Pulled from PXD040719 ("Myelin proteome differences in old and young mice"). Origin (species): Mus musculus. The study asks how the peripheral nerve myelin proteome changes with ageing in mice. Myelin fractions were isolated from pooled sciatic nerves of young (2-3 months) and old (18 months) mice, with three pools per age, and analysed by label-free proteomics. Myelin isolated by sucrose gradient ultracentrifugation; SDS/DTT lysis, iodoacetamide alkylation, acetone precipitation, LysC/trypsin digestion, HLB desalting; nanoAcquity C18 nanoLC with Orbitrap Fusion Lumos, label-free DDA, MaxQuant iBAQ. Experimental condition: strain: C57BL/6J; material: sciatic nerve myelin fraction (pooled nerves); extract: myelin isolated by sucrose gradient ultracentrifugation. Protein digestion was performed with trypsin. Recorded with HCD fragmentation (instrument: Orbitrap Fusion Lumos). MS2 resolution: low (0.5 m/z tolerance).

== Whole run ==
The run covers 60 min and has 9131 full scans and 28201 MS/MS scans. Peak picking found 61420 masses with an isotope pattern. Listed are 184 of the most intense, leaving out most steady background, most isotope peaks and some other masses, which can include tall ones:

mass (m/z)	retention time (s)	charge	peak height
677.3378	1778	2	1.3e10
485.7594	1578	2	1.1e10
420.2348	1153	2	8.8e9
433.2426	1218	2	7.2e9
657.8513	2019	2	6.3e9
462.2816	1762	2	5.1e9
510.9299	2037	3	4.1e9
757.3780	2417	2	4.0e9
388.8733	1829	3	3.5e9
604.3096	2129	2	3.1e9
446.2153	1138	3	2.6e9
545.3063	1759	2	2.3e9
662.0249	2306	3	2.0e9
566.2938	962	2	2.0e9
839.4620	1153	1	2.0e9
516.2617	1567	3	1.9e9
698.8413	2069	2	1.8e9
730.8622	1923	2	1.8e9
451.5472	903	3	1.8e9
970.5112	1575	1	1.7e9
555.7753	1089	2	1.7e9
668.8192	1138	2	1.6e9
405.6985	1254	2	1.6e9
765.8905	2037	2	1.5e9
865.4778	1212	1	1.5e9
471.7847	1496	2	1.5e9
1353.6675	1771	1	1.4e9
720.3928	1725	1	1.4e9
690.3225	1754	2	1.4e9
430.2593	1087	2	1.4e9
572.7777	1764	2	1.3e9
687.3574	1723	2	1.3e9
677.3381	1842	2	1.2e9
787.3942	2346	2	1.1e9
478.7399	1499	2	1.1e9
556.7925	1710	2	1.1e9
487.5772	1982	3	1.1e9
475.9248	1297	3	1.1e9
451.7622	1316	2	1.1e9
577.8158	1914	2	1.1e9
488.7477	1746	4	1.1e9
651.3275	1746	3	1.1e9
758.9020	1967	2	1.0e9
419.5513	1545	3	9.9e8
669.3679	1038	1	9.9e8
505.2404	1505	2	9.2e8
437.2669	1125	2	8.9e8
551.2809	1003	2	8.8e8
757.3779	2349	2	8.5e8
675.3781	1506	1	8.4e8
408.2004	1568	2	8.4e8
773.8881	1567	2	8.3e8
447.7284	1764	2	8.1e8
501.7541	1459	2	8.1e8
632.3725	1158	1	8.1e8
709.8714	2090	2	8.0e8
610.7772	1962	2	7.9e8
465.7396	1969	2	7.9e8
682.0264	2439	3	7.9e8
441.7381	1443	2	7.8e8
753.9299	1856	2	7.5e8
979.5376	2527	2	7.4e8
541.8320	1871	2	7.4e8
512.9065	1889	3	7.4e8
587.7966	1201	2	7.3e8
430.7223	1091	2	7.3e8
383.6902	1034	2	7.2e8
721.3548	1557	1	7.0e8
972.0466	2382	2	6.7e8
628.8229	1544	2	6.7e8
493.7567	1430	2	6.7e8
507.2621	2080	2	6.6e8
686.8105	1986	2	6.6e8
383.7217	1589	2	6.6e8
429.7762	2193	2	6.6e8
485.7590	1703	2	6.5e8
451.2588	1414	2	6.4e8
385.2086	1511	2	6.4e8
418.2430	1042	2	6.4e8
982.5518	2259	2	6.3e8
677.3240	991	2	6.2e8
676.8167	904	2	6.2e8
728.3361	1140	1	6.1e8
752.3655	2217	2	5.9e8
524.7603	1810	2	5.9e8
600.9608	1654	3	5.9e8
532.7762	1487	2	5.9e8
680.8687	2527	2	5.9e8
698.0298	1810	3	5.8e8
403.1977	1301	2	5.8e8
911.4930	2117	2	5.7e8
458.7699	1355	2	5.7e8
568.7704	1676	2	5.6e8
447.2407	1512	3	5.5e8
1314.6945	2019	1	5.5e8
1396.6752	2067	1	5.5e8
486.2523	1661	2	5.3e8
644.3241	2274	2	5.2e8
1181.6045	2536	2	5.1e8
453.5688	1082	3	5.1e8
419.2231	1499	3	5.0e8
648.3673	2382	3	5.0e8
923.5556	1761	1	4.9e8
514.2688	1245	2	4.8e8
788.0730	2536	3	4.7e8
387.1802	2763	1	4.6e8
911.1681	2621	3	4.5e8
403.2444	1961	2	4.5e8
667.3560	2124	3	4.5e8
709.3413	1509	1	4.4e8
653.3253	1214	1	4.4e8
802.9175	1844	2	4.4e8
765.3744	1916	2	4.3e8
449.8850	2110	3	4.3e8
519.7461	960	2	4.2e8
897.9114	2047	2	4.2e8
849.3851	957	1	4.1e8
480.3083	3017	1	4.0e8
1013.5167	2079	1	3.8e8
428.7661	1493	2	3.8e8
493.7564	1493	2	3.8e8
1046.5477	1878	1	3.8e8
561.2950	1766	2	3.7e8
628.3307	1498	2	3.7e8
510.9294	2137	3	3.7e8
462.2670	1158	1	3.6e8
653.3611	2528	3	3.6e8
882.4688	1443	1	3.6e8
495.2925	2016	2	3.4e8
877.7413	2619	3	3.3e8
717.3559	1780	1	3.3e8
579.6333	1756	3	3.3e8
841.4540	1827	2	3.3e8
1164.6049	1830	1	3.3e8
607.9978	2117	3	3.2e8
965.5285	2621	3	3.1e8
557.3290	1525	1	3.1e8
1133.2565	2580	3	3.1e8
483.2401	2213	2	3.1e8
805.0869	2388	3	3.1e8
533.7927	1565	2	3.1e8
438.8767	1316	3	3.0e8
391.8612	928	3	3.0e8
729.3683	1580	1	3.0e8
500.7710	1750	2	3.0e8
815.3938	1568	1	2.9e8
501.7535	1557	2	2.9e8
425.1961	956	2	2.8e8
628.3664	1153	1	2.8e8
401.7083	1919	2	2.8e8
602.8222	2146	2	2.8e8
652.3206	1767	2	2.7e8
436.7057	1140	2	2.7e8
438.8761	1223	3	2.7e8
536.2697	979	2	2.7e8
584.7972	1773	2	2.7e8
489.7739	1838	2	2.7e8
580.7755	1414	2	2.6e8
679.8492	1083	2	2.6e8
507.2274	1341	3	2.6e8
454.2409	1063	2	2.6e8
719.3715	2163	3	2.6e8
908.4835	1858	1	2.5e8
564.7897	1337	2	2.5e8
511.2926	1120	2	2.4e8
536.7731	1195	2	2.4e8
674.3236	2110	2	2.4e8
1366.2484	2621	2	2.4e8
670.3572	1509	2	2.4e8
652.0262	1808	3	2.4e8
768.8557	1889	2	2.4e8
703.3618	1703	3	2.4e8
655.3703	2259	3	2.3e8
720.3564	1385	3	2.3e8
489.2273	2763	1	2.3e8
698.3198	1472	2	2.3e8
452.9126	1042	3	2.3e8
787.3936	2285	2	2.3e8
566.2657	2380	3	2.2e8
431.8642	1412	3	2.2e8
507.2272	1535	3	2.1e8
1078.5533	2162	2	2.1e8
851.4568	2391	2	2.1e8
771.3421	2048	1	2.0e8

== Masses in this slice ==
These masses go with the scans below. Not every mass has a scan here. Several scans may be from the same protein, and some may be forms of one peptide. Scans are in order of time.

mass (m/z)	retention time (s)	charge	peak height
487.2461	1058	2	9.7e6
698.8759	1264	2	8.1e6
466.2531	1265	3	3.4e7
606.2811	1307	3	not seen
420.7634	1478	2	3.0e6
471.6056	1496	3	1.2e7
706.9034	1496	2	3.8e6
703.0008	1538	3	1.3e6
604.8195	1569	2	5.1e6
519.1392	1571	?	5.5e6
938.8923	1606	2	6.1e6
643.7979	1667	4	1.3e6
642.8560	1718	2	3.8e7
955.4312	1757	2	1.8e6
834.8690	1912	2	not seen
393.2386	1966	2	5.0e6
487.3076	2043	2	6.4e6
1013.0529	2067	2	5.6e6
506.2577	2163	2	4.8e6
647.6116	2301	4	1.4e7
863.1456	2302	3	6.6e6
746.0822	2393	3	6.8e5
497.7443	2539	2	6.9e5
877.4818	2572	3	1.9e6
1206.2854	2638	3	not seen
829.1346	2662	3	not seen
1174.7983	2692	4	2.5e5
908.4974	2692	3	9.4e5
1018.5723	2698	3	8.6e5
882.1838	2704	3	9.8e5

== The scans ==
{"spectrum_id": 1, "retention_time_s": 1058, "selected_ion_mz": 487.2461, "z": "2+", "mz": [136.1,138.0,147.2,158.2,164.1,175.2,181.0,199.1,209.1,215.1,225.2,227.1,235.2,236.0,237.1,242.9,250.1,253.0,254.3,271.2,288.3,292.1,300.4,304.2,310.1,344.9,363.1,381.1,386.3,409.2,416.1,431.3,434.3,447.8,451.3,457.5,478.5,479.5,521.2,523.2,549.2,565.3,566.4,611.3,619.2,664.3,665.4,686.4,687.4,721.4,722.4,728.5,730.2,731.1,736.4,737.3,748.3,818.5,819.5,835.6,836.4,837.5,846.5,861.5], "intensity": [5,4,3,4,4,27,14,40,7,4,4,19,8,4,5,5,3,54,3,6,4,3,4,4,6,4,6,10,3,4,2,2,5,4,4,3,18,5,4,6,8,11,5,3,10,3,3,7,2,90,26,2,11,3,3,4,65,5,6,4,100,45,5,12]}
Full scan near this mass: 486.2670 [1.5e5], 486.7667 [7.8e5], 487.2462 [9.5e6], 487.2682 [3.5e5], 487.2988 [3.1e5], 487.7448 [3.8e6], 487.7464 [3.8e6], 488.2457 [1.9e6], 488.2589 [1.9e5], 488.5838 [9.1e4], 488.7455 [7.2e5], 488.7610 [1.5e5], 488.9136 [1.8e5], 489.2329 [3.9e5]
Top candidate: HDGVNYIR
Confidence in the match: 99%
Could also be: nothing close
Protein: Junctional adhesion molecule C (Jam3, Q9D8B7)
Labelled peaks: 836.4 = y7; 721.4 = y6; 253.0 = b2; 837.5 = y7 iso1; 175.2 = y1; 722.4 = y6 iso1; 478.5 = precursor-H2O++; 565.3 = y4; 235.2 = b2-H2O; 686.4 = b6; 310.1 = b3; 271.2 = y2-NH3; 523.2 = b5; 819.5 = y7-NH3; 434.3 = y3-NH3; 566.4 = y4 iso1; 136.1 = Y immonium; 288.3 = y2; 409.2 = b4; 451.3 = y3; 292.1 = b3-H2O; 664.3 = y5; 687.4 = b6 iso1

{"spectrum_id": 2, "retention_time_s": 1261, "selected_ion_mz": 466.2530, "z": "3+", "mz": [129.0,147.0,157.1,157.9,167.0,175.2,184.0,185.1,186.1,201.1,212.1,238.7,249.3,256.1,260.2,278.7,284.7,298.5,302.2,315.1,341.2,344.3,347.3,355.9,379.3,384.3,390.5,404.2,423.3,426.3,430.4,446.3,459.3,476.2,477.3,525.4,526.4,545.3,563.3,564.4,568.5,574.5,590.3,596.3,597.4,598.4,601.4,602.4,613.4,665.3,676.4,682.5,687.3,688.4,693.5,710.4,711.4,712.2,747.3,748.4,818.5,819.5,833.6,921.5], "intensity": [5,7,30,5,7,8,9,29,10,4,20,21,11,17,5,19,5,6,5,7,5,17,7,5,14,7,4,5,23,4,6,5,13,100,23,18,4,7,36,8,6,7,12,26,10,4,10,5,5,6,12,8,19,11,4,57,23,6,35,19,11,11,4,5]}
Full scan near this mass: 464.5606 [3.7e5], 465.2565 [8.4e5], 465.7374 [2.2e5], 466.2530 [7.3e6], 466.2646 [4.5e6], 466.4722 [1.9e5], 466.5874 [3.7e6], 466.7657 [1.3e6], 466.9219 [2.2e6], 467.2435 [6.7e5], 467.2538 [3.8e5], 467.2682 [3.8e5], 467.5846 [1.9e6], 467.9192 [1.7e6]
Top candidate: ASRPIANPNPGFR
Confidence in the match: 99%
Could also be: nothing close
Protein: Dual specificity protein phosphatase 15 (Dusp15, Q8R4V2)
Labelled peaks: 476.2 = y4; 710.4 = b7; 157.1 = y1-H2O; 596.3 = b6; 711.4 = b7 iso1; 477.3 = y4 iso1; 238.7 = y4++; 687.3 = y6; 525.4 = b5; 344.3 = y6++; 379.3 = y3; 459.3 = y4-NH3; 590.3 = y5; 688.4 = y6 iso1; 597.4 = b6 iso1; 175.2 = y1; 315.1 = b3; 355.9 = b7++; 921.5 = b9; 404.2 = b8++; 526.4 = b5 iso1

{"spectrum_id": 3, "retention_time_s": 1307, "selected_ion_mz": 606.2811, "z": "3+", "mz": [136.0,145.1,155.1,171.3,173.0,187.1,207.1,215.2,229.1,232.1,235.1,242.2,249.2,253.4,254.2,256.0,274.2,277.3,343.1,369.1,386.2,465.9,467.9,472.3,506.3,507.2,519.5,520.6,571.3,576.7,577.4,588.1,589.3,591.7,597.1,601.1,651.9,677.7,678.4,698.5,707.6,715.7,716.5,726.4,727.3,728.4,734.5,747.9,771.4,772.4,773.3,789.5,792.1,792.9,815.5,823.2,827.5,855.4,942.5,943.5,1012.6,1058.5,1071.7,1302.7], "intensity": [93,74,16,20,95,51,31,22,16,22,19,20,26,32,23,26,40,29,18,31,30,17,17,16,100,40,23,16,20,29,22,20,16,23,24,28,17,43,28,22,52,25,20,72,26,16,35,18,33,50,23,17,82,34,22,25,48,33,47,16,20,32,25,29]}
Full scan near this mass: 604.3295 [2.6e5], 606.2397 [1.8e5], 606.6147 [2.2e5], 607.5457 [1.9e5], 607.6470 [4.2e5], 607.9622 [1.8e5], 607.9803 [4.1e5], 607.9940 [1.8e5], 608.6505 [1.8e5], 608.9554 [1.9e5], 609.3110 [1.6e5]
Top candidate: TATLQCQESEGYPRPH
Confidence in the match: 99%
Could also be: nothing close
Protein: Junctional adhesion molecule C (Jam3, Q9D8B7)
Labelled peaks: 506.3 = y4; 173.0 = b2; 136.0 = Y immonium; 145.1 = a2; 726.4 = y6; 772.4 = y13++; 942.5 = y8; 507.2 = y4 iso1; 274.2 = b3; 855.4 = y7; 1302.7 = y11; 256.0 = b3-H2O; 727.3 = y6 iso1; 1071.7 = y9; 715.7 = y12++; 823.2 = y14++; 235.1 = y2-H2O; 651.9 = y11++; 155.1 = b2-H2O; 943.5 = y8 iso1

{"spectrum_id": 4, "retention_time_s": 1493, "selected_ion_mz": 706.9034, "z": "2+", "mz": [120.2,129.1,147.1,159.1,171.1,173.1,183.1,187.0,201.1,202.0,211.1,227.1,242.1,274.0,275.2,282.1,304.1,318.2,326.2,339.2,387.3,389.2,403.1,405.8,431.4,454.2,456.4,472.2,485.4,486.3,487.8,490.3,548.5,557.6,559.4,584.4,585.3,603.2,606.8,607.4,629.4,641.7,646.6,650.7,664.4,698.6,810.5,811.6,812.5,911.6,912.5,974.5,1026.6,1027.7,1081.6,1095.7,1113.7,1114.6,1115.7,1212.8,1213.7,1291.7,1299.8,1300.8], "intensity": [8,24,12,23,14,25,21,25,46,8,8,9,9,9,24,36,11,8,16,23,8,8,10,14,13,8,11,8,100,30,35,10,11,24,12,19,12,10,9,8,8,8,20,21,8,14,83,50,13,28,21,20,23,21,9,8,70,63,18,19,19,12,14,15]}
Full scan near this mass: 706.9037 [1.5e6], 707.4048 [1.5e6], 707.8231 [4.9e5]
Top candidate: ISVSDTPEVPIKK
Confidence in the match: 99%
Could also be: nothing close
Protein: Dual specificity protein phosphatase 15 (Dusp15, Q8R4V2)
Labelled peaks: 485.4 = y4; 810.5 = y7; 1113.7 = y10; 811.6 = y7 iso1; 201.1 = b2; 282.1 = b3-H2O; 486.3 = y4 iso1; 911.6 = y8; 173.1 = a2; 275.2 = y2; 129.1 = y1-H2O; 557.6 = y10++; 1026.6 = y9; 650.7 = y12++; 183.1 = b2-H2O; 584.4 = y5; 1212.8 = y11; 1299.8 = y12; 405.8 = y7++; 147.1 = y1; 456.4 = y8++; 606.8 = y11++; 387.3 = b4

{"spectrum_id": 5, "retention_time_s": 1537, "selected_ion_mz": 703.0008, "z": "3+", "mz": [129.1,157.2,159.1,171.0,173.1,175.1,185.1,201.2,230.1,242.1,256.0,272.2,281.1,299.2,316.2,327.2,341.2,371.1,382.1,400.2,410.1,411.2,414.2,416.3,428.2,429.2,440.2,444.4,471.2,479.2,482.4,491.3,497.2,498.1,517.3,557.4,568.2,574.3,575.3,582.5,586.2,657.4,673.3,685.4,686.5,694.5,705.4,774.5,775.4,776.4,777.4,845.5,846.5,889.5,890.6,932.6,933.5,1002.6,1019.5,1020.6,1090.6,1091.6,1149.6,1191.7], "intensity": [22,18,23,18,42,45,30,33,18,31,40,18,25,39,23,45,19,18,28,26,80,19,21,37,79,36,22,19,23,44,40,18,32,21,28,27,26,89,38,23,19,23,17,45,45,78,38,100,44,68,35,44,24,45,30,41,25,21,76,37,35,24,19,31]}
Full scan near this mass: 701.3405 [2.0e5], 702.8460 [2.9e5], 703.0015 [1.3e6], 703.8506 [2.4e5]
Top candidate: [Gln->pyro-Glu]-QGSATSAASATTASSAAEGTLQR
Confidence in the match: 99%
Could also be: nothing close
Protein: Dual specificity protein phosphatase 15 (Dusp15, Q8R4V2)
Labelled peaks: 774.5 = y7; 574.3 = y5; 428.2 = b5; 1019.5 = y10; 175.1 = y1; 327.2 = b4; 845.5 = y8; 775.4 = y7 iso1; 932.6 = y9; 256.0 = b3; 575.3 = y5 iso1; 1020.6 = y10 iso1; 416.3 = y3; 1090.6 = y11; 497.2 = b6-H2O; 1191.7 = y12; 517.3 = y4; 557.4 = y5-NH3; 400.2 = a5; 568.2 = b7-H2O; 933.5 = y9 iso1; 1091.6 = y11 iso1; 657.4 = b8; 586.2 = b7; 157.2 = y1-H2O; 673.3 = y14-H2O++

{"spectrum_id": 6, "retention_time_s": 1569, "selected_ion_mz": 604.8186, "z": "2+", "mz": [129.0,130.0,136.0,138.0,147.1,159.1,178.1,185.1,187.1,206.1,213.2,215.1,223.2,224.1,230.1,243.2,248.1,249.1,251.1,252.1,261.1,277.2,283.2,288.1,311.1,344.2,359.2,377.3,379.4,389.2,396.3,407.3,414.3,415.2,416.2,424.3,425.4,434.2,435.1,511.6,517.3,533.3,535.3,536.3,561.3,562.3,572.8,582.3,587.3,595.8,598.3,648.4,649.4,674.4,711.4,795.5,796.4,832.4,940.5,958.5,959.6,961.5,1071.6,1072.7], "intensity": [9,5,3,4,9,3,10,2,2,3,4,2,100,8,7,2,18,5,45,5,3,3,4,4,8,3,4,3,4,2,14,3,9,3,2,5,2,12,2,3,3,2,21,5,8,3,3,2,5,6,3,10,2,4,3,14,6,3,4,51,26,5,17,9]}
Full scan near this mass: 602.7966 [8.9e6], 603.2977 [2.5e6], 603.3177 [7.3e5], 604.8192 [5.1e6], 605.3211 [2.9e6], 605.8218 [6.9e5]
Top candidate: HIYFITGETK
Confidence in the match: 99%
Could also be: nothing close
Protein: Heat shock protein HSP 90-alpha (Hsp90aa1, P07901)
Labelled peaks: 223.2 = a2; 958.5 = y8; 251.1 = b2; 959.6 = y8 iso1; 535.3 = y5; 248.1 = y2; 1071.6 = y9; 795.5 = y7; 396.3 = b3-H2O; 434.2 = y4; 648.4 = y6; 414.3 = b3; 1072.7 = y9 iso1; 147.1 = y1; 561.3 = b4; 230.1 = y2-H2O; 796.4 = y7 iso1; 595.8 = precursor-H2O++; 961.5 = b8; 674.4 = b5; 940.5 = y8-H2O; 359.2 = y3-H2O; 136.0 = Y immonium; 562.3 = b4 iso1; 377.3 = y3; 832.4 = b7; 415.2 = b3 iso1; 517.3 = y5-H2O; 533.3 = a4; 649.4 = y6 iso1; 435.1 = y4 iso1

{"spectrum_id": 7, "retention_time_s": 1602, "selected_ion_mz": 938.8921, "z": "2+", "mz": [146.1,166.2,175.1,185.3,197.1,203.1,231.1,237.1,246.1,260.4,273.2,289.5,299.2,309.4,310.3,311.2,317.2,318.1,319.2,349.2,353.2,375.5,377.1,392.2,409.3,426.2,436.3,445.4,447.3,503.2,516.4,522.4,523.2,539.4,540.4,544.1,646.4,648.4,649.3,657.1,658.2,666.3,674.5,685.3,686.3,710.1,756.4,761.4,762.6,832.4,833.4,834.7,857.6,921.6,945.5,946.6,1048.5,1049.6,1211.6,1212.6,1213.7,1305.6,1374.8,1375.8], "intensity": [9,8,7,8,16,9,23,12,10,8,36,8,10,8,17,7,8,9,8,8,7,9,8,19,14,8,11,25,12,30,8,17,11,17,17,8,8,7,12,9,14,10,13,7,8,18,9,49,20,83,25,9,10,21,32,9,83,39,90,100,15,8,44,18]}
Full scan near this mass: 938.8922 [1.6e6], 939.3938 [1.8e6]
Top candidate: DDSGQYYCIASNDAGAAR
Confidence in the match: 99%
Could also be: nothing close
Protein: Junctional adhesion molecule C (Jam3, Q9D8B7)
Labelled peaks: 1211.6 = y12; 1048.5 = y11; 832.4 = y9; 761.4 = y8; 1374.8 = y13; 1049.6 = y11 iso1; 945.5 = y10; 503.2 = b5; 445.4 = y5; 833.4 = y9 iso1; 231.1 = b2; 762.6 = y8 iso1; 1375.8 = y13 iso1; 674.5 = y7; 649.3 = b6-NH3; 666.3 = b6; 246.1 = y2; 299.2 = y3-H2O; 946.6 = y10 iso1; 203.1 = a2; 318.1 = b3; 317.2 = y3; 175.1 = y1; 648.4 = b6-H2O

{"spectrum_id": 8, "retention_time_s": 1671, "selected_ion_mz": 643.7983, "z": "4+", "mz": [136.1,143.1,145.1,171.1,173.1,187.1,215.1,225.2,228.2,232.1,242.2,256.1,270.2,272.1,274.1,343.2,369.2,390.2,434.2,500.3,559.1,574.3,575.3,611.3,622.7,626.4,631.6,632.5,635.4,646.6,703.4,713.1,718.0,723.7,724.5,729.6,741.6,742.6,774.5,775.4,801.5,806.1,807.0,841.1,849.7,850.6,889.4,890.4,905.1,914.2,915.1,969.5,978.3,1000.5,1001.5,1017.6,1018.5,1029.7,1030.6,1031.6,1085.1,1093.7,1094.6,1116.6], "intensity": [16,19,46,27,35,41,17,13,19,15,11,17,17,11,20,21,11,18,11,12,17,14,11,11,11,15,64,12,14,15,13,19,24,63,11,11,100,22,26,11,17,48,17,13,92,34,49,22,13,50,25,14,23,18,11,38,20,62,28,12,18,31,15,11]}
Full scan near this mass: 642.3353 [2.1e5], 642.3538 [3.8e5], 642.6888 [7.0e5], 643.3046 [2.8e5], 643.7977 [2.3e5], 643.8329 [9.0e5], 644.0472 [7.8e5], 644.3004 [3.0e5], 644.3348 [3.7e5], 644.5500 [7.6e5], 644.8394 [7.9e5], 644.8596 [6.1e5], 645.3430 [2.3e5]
Compared with scan 3, this peptide measures about 755.34 Da heavier. Shared peaks include that scan's b2 and b3. Shifted by that mass, divided by the ion's charge: that scan's y11++ to 1029.7 (y16++ here), y12++ to 1093.7 (y17++ here).
Top candidate: TATLQCQESEGYPRPHYSWYR
Confidence in the match: 99%
Could also be: nothing close
Protein: Junctional adhesion molecule C (Jam3, Q9D8B7)
Labelled peaks: 741.6 = y11++; 849.7 = y13++; 631.6 = y9++; 1029.7 = y16++; 914.2 = y14++; 806.1 = y12++; 145.1 = a2; 173.1 = b2; 1093.7 = y17++; 774.5 = y5; 978.3 = y15++; 274.1 = b3; 713.1 = y10++; 256.1 = b3-H2O; 136.1 = Y immonium; 775.4 = y5 iso1; 369.2 = b4-H2O; 611.3 = y4; 729.6 = y17+++

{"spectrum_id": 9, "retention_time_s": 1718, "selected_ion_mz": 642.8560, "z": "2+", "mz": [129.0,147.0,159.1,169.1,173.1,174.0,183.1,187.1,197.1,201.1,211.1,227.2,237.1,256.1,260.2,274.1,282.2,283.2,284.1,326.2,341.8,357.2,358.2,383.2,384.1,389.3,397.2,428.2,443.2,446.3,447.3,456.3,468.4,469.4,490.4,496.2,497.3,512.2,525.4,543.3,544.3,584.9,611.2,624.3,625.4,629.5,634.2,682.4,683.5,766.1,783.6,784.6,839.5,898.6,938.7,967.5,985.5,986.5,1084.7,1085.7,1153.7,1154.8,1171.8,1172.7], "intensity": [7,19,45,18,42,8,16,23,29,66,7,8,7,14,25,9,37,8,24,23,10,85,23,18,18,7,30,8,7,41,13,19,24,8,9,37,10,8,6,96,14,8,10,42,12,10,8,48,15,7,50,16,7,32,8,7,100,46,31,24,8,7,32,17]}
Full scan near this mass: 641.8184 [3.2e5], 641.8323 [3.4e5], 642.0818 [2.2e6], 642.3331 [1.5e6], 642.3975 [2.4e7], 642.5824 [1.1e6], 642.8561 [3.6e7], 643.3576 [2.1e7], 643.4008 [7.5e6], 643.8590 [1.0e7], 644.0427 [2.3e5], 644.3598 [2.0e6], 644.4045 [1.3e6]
Compared with scan 4, the neutral mass is about 128.09 Da lighter. Shared peaks include scan 4's b2 and y1. Shifted by that mass, divided by the ion's charge: scan 4's y4 to 357.2 (y3 here), y5 to 456.3 (y4 here), y7 to 682.4 (y6 here), y7++ to 341.8 (y6++ here), y8 to 783.6 (y7 here).
Top candidate: ISVSDTPEVPIK
Confidence in the match: 99%
Could also be: nothing close
Protein: Dual specificity protein phosphatase 15 (Dusp15, Q8R4V2)
Labelled peaks: 985.5 = y9; 543.3 = y10++; 357.2 = y3; 201.1 = b2; 783.6 = y7; 682.4 = y6; 986.5 = y9 iso1; 173.1 = a2; 282.2 = b3-H2O; 1171.8 = y11; 898.6 = y8; 1084.7 = y10; 260.2 = y2; 1085.7 = y10 iso1; 358.2 = y3 iso1; 147.0 = y1; 456.3 = y4; 1172.7 = y11 iso1; 784.6 = y7 iso1; 183.1 = b2-H2O; 683.5 = y6 iso1; 341.8 = y6++; 129.0 = y1-H2O; 967.5 = y9-H2O

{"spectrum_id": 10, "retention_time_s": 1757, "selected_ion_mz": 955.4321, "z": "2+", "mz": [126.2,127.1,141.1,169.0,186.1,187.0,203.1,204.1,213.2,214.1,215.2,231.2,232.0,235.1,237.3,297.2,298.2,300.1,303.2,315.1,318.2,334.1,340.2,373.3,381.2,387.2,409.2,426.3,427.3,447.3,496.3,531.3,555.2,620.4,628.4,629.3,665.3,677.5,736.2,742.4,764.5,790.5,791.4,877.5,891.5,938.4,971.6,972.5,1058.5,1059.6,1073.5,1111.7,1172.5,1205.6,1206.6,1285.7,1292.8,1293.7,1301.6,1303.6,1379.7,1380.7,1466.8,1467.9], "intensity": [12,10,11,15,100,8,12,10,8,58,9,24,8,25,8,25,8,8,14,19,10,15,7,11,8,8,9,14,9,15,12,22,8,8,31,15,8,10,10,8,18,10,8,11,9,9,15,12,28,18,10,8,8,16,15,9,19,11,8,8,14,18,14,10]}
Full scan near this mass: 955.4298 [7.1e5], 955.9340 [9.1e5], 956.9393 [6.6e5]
Top candidate: NVTESSSFSGGDNPHVLY
Confidence in the match: 99%
Could also be: nothing close
Protein: Myelin-associated glycoprotein (Mag, P20917)
Labelled peaks: 186.1 = a2; 214.1 = b2; 628.4 = y5; 1058.5 = y10; 297.2 = b3-H2O; 531.3 = b5 or y4; 315.1 = b3; 1292.8 = y12; 1059.6 = y10 iso1; 1205.6 = y11; 971.6 = y9; 629.3 = y5 iso1; 1206.6 = y11 iso1; 1379.7 = y13 or b14; 426.3 = b4-H2O; 1466.8 = y14; 972.5 = y9 iso1; 1293.7 = y12 iso1; 1467.9 = y14 iso1; 742.4 = y6

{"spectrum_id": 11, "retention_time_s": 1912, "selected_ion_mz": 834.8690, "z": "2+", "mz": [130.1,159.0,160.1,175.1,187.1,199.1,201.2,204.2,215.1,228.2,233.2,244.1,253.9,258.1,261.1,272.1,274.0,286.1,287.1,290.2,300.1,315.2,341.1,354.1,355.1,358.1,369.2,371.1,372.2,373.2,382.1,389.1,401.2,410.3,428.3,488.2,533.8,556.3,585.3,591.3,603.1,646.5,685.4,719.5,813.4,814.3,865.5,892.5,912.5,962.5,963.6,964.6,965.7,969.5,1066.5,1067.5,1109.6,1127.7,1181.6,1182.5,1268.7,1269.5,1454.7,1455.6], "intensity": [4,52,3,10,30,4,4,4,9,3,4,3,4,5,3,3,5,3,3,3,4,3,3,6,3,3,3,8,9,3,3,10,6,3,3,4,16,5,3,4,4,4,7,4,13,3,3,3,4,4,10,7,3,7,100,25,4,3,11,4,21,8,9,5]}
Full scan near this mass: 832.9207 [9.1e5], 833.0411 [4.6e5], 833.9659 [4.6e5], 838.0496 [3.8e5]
Top candidate: TLWSDPGVQECYDR
Confidence in the match: 99%
Could also be: nothing close
Protein: Guanine nucleotide-binding protein subunit alpha-11 (Gna11, P21278)
Labelled peaks: 1066.5 = y9; 159.0 = W immonium; 187.1 = a2; 1067.5 = y9 iso1; 1268.7 = y11; 533.8 = y9++; 813.4 = y6; 1181.6 = y10; 175.1 = y1; 1454.7 = y12; 215.1 = b2; 1269.5 = y11 iso1; 969.5 = y8; 685.4 = y5; 401.2 = b3; 556.3 = y4; 1455.6 = y12 iso1; 591.3 = y10++; 1182.5 = y10 iso1; 488.2 = b4; 912.5 = y7; 814.3 = y6 iso1; 585.3 = b5-H2O; 290.2 = y2; 272.1 = y2-H2O

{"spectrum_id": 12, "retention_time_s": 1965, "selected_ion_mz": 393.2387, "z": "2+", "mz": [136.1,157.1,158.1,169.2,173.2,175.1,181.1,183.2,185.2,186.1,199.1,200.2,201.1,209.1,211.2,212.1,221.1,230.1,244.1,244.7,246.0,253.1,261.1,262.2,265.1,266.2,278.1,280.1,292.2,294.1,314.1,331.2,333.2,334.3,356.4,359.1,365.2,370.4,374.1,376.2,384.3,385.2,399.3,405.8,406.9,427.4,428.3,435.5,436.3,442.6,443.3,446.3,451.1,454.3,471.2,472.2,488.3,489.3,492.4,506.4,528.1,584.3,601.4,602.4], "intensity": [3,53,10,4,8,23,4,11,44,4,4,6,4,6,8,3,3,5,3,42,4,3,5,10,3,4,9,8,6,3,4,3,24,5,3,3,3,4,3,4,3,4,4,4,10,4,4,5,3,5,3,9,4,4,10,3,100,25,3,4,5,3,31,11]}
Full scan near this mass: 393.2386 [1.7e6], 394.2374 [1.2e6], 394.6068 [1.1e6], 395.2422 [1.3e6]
Top candidate: ALLPLCR
Confidence in the match: 90%
Could also be: nothing close
Protein: Dual specificity protein phosphatase 15 (Dusp15, Q8R4V2)
Labelled peaks: 488.3 = y4; 157.1 = a2 or y1-H2O; 185.2 = b2; 244.7 = y4++; 601.4 = y5; 489.3 = y4 iso1; 175.1 = y1; 602.4 = y5 iso1; 471.2 = y4-NH3; 278.1 = y2; 261.1 = y2-NH3; 584.3 = y5-NH3; 472.2 = y4-NH3 iso1

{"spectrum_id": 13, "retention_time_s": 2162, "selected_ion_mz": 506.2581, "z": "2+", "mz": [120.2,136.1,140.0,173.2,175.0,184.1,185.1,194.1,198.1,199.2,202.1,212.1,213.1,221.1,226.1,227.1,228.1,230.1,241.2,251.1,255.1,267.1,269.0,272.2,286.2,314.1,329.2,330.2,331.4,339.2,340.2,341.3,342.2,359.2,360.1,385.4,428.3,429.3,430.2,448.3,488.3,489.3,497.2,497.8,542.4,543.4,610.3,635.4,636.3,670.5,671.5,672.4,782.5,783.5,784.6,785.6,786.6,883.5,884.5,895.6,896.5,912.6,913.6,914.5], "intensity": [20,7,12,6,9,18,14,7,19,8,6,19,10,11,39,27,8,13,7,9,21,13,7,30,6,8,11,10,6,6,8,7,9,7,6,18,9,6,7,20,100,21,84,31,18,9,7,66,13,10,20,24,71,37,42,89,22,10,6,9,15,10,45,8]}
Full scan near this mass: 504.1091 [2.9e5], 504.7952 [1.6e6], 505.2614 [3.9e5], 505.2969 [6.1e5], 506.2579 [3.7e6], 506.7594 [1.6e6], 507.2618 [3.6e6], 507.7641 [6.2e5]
Top candidate: QTFFCLPR
Confidence in the match: 99%
Could also be: nothing close
Protein: Dual specificity protein phosphatase 15 (Dusp15, Q8R4V2)
Labelled peaks: 488.3 = y4; 497.2 = precursor-H2O++; 782.5 = y6; 635.4 = y5; 783.5 = y6 iso1; 272.2 = y2; 489.3 = y4 iso1; 120.2 = F immonium; 212.1 = b2-H2O; 385.4 = y3; 636.3 = y5 iso1; 230.1 = b2; 883.5 = y7; 610.3 = b5-NH3; 359.2 = b3-H2O; 202.1 = a2; 884.5 = y7 iso1

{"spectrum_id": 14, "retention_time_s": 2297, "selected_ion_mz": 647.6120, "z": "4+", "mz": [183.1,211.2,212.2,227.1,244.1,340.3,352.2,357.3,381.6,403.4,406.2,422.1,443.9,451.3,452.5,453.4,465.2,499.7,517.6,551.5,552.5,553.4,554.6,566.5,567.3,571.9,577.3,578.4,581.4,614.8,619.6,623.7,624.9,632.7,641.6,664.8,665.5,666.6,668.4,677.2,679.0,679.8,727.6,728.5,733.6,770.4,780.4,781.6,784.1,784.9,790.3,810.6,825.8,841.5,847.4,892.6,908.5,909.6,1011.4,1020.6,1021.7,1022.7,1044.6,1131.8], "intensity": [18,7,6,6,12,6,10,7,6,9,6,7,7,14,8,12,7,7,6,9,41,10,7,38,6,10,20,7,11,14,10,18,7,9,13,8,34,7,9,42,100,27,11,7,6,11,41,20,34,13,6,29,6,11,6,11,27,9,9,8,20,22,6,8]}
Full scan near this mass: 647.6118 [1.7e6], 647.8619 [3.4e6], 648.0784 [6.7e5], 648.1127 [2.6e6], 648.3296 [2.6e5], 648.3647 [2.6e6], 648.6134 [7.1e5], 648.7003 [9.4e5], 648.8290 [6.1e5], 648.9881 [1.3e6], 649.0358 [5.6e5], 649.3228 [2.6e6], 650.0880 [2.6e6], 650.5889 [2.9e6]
Top candidate: ITHIISIHESPQPLLQDITYLR
Confidence in the match: 99%
Could also be: nothing close
Protein: Dual specificity protein phosphatase 15 (Dusp15, Q8R4V2)
Labelled peaks: 679.0 = b12++; 552.5 = y4; 780.4 = y6; 566.5 = b10++; 665.5 = y5 or b6; 784.1 = b14++; 908.5 = y7; 781.6 = y6 iso1; 1021.7 = y8; 614.8 = b11++; 451.3 = y3; 727.6 = b13++; 352.2 = b3; 553.4 = y4 iso1; 909.6 = y7 iso1; 1131.8 = b10; 465.2 = b4; 1044.6 = b9

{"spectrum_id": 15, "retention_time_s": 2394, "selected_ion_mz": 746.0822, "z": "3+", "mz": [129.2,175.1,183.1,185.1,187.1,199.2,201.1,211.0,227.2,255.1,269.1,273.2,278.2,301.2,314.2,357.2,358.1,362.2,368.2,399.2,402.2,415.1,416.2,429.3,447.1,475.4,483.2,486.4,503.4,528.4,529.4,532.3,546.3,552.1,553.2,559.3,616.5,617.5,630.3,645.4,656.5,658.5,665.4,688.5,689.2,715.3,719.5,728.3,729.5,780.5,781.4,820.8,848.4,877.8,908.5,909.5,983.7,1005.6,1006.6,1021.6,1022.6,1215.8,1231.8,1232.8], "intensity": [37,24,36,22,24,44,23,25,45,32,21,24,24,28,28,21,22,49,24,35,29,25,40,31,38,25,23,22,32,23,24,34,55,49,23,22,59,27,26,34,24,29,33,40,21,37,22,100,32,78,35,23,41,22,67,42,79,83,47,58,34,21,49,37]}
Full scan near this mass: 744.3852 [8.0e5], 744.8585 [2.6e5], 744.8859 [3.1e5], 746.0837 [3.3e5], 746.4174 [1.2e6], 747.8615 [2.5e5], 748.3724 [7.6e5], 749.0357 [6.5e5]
Against scan 14, the neutral mass is about 351.19 Da lighter. The peaks in common include scan 14's y7 and y8. Shifted by that mass, divided by the ion's charge: scan 14's b12++ to 503.4 (b9++ here), b13++ to 552.1 (b10++ here).
Top candidate: IISIHESPQPLLQDITYLR
Confidence in the match: 99%
Could also be: nothing close
Protein: Dual specificity protein phosphatase 15 (Dusp15, Q8R4V2)
Labelled peaks: 1005.6 = b9 or y17++; 780.5 = y6 or b7; 908.5 = y7; 616.5 = y10++; 1021.6 = y8; 1231.8 = y10; 552.1 = b10++; 227.2 = b2; 199.2 = a2; 909.5 = y7 iso1; 1232.8 = y10 iso1; 1022.6 = y8 iso1; 665.4 = y5; 503.4 = b9++; 314.2 = b3; 175.1 = y1; 1215.8 = b11

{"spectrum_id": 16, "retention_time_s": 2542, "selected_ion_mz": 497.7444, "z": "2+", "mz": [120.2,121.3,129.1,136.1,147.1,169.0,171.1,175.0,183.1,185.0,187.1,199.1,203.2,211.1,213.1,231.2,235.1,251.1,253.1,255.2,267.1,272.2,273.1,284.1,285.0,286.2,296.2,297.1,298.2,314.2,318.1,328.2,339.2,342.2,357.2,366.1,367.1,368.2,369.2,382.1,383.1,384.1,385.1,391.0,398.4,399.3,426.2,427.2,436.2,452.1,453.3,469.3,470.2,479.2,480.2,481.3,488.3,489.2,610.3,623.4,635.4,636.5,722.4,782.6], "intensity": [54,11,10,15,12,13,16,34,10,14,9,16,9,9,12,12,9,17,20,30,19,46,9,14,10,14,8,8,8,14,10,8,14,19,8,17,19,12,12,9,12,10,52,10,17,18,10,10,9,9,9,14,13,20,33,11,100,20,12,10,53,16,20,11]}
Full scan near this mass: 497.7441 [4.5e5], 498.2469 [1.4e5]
Relative to scan 13, this peptide measures about 17.03 Da lighter. Recurring here: scan 13's y2, y3, y4 and y5. Shifted by that mass: that scan's b2 to 213.1.
Top candidate: [Gln->pyro-Glu]-QTFFCLPR
Confidence in the match: 99%
Could also be: nothing close
Protein: Dual specificity protein phosphatase 15 (Dusp15, Q8R4V2)
Labelled peaks: 488.3 = y4; 120.2 = F immonium; 635.4 = y5; 385.1 = y3; 272.2 = y2; 175.0 = y1; 255.2 = y2-NH3; 342.2 = b3-H2O; 636.5 = y5 iso1; 185.0 = a2; 213.1 = b2; 610.3 = b5; 318.1 = y5++

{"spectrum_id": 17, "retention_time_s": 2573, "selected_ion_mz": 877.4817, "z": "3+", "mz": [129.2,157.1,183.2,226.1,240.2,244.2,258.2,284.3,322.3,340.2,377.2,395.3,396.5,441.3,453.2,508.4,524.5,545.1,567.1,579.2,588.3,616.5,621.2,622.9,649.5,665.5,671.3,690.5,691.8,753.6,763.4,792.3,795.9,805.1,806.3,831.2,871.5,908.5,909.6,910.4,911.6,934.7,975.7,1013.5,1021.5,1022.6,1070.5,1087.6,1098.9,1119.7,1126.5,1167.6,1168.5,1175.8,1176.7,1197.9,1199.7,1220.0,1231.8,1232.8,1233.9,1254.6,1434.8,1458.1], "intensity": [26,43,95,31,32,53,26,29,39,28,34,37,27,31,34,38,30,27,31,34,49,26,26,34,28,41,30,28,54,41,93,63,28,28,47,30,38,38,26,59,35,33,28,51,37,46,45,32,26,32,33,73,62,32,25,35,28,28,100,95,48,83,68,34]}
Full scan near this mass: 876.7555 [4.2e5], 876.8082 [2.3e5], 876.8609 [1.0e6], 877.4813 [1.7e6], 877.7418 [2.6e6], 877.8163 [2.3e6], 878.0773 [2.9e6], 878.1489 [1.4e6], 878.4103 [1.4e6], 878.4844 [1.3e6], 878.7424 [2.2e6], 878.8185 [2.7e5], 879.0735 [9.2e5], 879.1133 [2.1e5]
Relative to scan 14, this peptide measures about 43.00 Da heavier. Shared peaks include scan 14's y7 and y8. Shifted by that mass: that scan's b3 to 395.3, b4 to 508.4, b9 to 1087.6.
Top candidate: [Carbamyl]-ITHIISIHESPQPLLQDITYLR
Confidence in the match: 85%
Could also be: nothing close
Protein: Dual specificity protein phosphatase 15 (Dusp15, Q8R4V2)
Labelled peaks: 1231.8 = y10; 1232.8 = y10 iso1; 665.5 = y5; 908.5 = y7; 508.4 = b4; 1021.5 = y8; 395.3 = b3; 377.2 = b3-H2O; 1087.6 = b9; 240.2 = b2-H2O; 690.5 = b6-H2O; 1220.0 = b21-H2O++; 258.2 = b2; 129.2 = a1; 909.6 = y7 iso1; 616.5 = y10++

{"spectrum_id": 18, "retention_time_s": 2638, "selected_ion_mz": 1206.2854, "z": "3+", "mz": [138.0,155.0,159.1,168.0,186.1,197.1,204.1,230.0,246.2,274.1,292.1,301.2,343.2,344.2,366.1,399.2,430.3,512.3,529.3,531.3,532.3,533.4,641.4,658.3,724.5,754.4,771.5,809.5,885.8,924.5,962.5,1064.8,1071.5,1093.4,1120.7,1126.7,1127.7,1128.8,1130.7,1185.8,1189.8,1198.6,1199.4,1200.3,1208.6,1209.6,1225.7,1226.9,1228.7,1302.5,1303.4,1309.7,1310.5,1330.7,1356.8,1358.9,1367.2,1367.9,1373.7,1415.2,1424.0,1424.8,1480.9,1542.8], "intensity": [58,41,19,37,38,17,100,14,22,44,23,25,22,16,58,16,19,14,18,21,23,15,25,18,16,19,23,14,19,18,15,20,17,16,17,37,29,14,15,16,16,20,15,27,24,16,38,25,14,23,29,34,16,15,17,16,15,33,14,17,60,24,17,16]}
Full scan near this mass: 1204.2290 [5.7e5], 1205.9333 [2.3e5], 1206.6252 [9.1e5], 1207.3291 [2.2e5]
Top candidate: IDNADELLESFLEGFHDESTQ[Deamidated]VQLQLLTAIVK
Confidence in the match: 60%
Could also be: IDNADELLESFLEGFHDESTQVQ[Deamidated]LQLLTAIVK (confidence 20%); IDNADELLESFLEGFHDESTQVQLQLLTAIVK picked at isotope +1 (confidence 5%); IDNADELLESFLEGFHDESTQVQLQ[Deamidated]LLTAIVK (confidence 5%)
Protein: AP-1 complex subunit beta-1 (Ap1b1, O35643)
Labelled peaks, taking the likeliest candidate: 1424.0 = y25++; 1225.7 = y11; 1126.7 = y10; 1127.7 = y10 iso1; 1200.3 = precursor-H2O+++; 771.5 = b7; 1302.5 = y23++; 246.2 = y2; 343.2 = b3; 531.3 = y5; 1064.8 = y19++; 754.4 = b7-NH3; 885.8 = y8 or y16-NH3++; 430.3 = y4; 658.3 = b6; 529.3 = b5; 1185.8 = y21++; 1542.8 = y14; 962.5 = y17++

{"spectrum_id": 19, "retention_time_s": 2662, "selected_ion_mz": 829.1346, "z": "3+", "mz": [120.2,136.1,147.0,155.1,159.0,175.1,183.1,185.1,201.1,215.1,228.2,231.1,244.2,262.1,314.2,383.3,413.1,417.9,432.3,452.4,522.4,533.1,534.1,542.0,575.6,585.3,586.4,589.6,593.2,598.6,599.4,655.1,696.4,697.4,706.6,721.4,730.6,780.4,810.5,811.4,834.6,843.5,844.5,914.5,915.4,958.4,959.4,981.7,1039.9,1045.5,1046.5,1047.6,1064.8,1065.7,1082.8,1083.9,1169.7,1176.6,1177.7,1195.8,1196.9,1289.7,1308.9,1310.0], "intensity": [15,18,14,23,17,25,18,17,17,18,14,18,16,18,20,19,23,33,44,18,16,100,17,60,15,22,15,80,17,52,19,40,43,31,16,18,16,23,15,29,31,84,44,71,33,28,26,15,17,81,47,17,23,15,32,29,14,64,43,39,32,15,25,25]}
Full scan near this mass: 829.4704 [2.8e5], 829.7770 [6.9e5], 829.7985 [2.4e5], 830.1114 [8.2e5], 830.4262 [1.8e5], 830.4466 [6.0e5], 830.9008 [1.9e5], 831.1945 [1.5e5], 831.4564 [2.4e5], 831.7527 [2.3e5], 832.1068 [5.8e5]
Top candidate: LLRPLLQFTLLMMAFYTGLSR picked at isotope +1
Confidence in the match: 99%
Could also be: nothing close
Protein: Phospholipid phosphatase 3 (Plpp3, Q99JY8)
Labelled peaks: 843.5 = y7; 1045.5 = y9; 914.5 = y8; 1176.6 = y10; 542.0 = b9++; 598.6 = b10++; 1046.5 = y9 iso1; 432.3 = y4; 844.5 = y7 iso1; 1177.7 = y10 iso1; 696.4 = y6; 655.1 = b11++; 1195.8 = b10; 417.9 = b7++; 915.4 = y8 iso1; 1196.9 = b10 iso1; 1082.8 = b9; 834.6 = b7; 1308.9 = b11; 1310.0 = b11 iso1; 175.1 = y1; 1064.8 = b9-H2O; 383.3 = b3; 136.1 = Y immonium; 262.1 = y2; 706.6 = b6; 244.2 = y2-H2O; 1289.7 = y11; 120.2 = F immonium; 981.7 = b8

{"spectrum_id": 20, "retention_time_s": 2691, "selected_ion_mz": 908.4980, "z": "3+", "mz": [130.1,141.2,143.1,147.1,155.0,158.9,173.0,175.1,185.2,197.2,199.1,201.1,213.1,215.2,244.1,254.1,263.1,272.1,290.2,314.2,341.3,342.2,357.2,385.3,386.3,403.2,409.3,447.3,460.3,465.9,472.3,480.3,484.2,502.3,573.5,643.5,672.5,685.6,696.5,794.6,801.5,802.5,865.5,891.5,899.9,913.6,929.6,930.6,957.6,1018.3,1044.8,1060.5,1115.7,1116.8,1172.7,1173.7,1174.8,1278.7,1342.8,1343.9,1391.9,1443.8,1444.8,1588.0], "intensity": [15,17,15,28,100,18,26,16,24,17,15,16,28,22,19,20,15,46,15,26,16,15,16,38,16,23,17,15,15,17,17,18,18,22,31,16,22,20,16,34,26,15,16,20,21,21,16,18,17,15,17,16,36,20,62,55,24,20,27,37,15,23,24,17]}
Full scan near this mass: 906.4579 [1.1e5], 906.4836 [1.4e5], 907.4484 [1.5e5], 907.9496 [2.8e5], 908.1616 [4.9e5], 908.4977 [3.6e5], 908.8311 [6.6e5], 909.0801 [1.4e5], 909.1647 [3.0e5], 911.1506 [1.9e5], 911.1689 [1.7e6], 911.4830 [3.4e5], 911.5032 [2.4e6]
Top candidate: STTIVIAYVMTVTGLGWQEVLEAIK picked at isotope +1
Confidence in the match: 99%
Could also be: nothing close
Protein: Dual specificity protein phosphatase 15 (Dusp15, Q8R4V2)
Labelled peaks: 1172.7 = y10; 1173.7 = y10 iso1; 272.1 = b3-H2O; 385.3 = b4-H2O; 1115.7 = y9; 573.5 = y5; 147.1 = y1; 1342.8 = y12; 801.5 = y7; 1444.8 = y13 iso1; 1443.8 = y13; 403.2 = b4; 672.5 = y6; 502.3 = b5; 1116.8 = y9 iso1; 930.6 = b9-H2O; 929.6 = y8; 643.5 = y11++; 290.2 = b3; 460.3 = y4; 802.5 = y7 iso1; 130.1 = y1-NH3

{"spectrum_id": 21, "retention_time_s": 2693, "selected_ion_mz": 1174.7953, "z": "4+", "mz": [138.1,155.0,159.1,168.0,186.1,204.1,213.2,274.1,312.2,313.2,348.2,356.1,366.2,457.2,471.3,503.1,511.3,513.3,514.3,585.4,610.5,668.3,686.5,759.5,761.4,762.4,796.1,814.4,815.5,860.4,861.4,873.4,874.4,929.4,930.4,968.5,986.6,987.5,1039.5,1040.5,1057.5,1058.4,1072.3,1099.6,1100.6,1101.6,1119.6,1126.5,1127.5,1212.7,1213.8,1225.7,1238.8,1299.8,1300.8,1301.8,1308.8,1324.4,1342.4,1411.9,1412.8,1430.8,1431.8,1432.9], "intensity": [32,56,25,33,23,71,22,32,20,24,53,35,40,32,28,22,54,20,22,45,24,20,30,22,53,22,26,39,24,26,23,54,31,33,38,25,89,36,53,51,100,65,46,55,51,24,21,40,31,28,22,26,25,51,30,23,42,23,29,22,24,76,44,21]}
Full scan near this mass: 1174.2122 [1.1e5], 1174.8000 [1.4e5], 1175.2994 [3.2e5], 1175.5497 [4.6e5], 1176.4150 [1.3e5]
Top candidate: PEETQTQDQPM[Oxidation]EEEEVETFAFQAEIAQLMSLIINTFYSNK picked at isotope +1
Confidence in the match: 65%
Could also be: PEETQTQDQPM[Oxidation]EEEEVETFAFQ[Deamidated]AEIAQLMSLIINTFYSNK (confidence 5%)
Protein: Heat shock protein HSP 90-alpha (Hsp90aa1, P07901), if the peptide is right
Labelled peaks, taking the likeliest candidate: 1057.5 = b9; 986.6 = y8; 1430.8 = y12; 1058.4 = b9 iso1; 1099.6 = y9; 511.3 = y4; 873.4 = y7; 348.2 = y3; 1299.8 = y11; 585.4 = b5; 1431.8 = y12 iso1; 814.4 = b7; 987.5 = y8 iso1; 356.1 = b3; 929.4 = b8; 457.2 = b4; 874.4 = y7 iso1; 1300.8 = y11 iso1; 686.5 = b6; 1212.7 = y10; 968.5 = y8-H2O; 815.5 = b7 iso1; 1412.8 = y12-H2O; 1213.8 = y10 iso1; 759.5 = y6; 1411.9 = b24-H2O++; 668.3 = b6-H2O

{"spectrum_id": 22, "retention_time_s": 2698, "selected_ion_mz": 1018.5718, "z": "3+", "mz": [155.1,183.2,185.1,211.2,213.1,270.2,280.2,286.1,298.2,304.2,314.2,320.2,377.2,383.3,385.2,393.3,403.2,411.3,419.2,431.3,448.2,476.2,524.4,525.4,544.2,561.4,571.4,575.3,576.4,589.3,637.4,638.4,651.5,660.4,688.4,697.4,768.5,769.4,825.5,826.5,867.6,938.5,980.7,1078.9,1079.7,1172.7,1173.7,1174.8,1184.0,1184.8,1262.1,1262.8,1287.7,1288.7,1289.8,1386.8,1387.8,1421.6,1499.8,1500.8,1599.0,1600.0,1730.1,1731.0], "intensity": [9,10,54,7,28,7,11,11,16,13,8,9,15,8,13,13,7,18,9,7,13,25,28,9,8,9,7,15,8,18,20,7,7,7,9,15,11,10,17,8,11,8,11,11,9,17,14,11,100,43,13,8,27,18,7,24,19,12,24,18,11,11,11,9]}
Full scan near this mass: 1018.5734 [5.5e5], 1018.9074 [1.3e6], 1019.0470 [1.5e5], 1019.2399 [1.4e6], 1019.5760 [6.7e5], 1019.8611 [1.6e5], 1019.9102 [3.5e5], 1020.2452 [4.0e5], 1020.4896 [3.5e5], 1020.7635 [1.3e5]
Top candidate: VIGDFGVPISILIMVLVDSFIKGTYTQK
Confidence in the match: 99%
Could also be: nothing close
Protein: Band 3 anion transport protein (Slc4a1, P04919)
Labelled peaks: 1184.0 = y21++; 185.1 = a2; 213.1 = b2; 1287.7 = y11; 1386.8 = y12; 1499.8 = y13; 1387.8 = y12 iso1; 1500.8 = y13 iso1; 1288.7 = y11 iso1; 589.3 = b6; 825.5 = y7; 1172.7 = y10; 697.4 = y6; 1173.7 = y10 iso1; 1262.1 = y23++; 385.2 = b4; 393.3 = b8++; 1421.6 = y26++; 1599.0 = y14; 1600.0 = y14 iso1; 1078.9 = y19++; 1730.1 = y15; 688.4 = b7; 1731.0 = y15 iso1; 938.5 = y8; 826.5 = y7 iso1; 660.4 = a7; 270.2 = b3; 571.4 = b6-H2O

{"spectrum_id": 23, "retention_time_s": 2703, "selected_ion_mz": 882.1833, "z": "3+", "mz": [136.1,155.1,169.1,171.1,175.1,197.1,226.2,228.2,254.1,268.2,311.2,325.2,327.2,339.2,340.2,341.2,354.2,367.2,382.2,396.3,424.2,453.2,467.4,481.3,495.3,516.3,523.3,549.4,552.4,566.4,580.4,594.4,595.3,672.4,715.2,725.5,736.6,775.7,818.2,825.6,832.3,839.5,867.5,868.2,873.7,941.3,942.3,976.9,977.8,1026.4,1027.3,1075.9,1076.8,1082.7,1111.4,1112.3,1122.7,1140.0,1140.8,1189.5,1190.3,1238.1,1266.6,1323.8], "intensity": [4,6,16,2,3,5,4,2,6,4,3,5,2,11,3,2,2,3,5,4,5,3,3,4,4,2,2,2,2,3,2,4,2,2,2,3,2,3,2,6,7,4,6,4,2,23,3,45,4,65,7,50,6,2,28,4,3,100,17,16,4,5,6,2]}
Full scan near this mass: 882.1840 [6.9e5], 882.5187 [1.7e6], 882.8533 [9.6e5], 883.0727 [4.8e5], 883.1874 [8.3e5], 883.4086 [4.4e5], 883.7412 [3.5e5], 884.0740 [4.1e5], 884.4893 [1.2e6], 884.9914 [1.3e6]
Top candidate: IGPVGAVVAFAILIAIVCYITQTRR
Confidence in the match: 99%
Could also be: nothing close
Protein: Myelin-associated glycoprotein (Mag, P20917)
Labelled peaks: 1140.0 = y21++; 1026.4 = y18++; 1075.9 = y19++; 976.9 = y17++; 1111.4 = y20++; 941.3 = y16++; 1189.5 = y22++; 339.2 = a4; 832.3 = y14++; 867.5 = y15++; 424.2 = b5; 136.1 = Y immonium; 495.3 = b6; 594.4 = b7; 268.2 = b3; 367.2 = b4; 775.7 = y13++; 175.1 = y1; 1323.8 = y11; 171.1 = b2

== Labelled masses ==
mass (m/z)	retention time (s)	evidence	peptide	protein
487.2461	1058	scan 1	HDGVNYIR	Jam3
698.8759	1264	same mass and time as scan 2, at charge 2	ASRPIANPNPGFR	Dusp15
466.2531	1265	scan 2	ASRPIANPNPGFR	Dusp15
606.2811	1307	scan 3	TATLQCQESEGYPRPH	Jam3
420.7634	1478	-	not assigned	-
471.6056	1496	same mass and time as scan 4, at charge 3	ISVSDTPEVPIKK	Dusp15
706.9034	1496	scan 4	ISVSDTPEVPIKK	Dusp15
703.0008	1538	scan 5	[Gln->pyro-Glu]-QGSATSAASATTASSAAEGTLQR	Dusp15
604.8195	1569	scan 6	HIYFITGETK	Hsp90aa1
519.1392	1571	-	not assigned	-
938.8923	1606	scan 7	DDSGQYYCIASNDAGAAR	Jam3
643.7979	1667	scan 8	TATLQCQESEGYPRPHYSWYR	Jam3
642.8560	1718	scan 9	ISVSDTPEVPIK	Dusp15
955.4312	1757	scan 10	NVTESSSFSGGDNPHVLY	Mag
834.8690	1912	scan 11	TLWSDPGVQECYDR	Gna11
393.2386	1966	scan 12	ALLPLCR	Dusp15
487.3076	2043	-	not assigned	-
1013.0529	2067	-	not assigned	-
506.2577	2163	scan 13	QTFFCLPR	Dusp15
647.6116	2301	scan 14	ITHIISIHESPQPLLQDITYLR	Dusp15
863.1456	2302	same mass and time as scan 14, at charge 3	ITHIISIHESPQPLLQDITYLR	Dusp15
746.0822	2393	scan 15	IISIHESPQPLLQDITYLR	Dusp15
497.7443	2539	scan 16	[Gln->pyro-Glu]-QTFFCLPR	Dusp15
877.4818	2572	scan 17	[Carbamyl]-ITHIISIHESPQPLLQDITYLR	Dusp15
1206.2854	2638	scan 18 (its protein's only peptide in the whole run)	IDNADELLESFLEGFHDESTQ[Deamidated]VQLQLLTAIVK (modification uncertain)	Ap1b1 (rests on one peptide)
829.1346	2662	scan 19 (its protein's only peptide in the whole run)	LLRPLLQFTLLMMAFYTGLSR picked at isotope +1	Plpp3 (rests on one peptide)
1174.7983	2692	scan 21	PEETQTQDQPM[Oxidation]EEEEVETFAFQAEIAQLMSLIINTFYSNK picked at isotope +1 (uncertain)	Hsp90aa1, if the peptide is right
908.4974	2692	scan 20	STTIVIAYVMTVTGLGWQEVLEAIK picked at isotope +1	Dusp15
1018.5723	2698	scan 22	VIGDFGVPISILIMVLVDSFIKGTYTQK	Slc4a1
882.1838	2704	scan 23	IGPVGAVVAFAILIAIVCYITQTRR	Mag

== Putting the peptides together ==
- Scans 1, 3, 7 and 8: 4 peptides of Junctional adhesion molecule C (Jam3, Q9D8B7). These scans cover residues 155-175, 212-229 and 288-295 of its 310 residues.
- Scans 2, 4, 5, 9, 12, 13, 14, 15, 16, 17 and 20: 9 peptides of Dual specificity protein phosphatase 15 (Dusp15, Q8R4V2). These scans cover residues 31-65, 95-132, 167-173, 177-199 and 220-227 of its 235 residues.
- Scans 10 and 23: 2 peptides of Myelin-associated glycoprotein (Mag, P20917). These scans cover residues 514-538 and 541-558 of its 627 residues.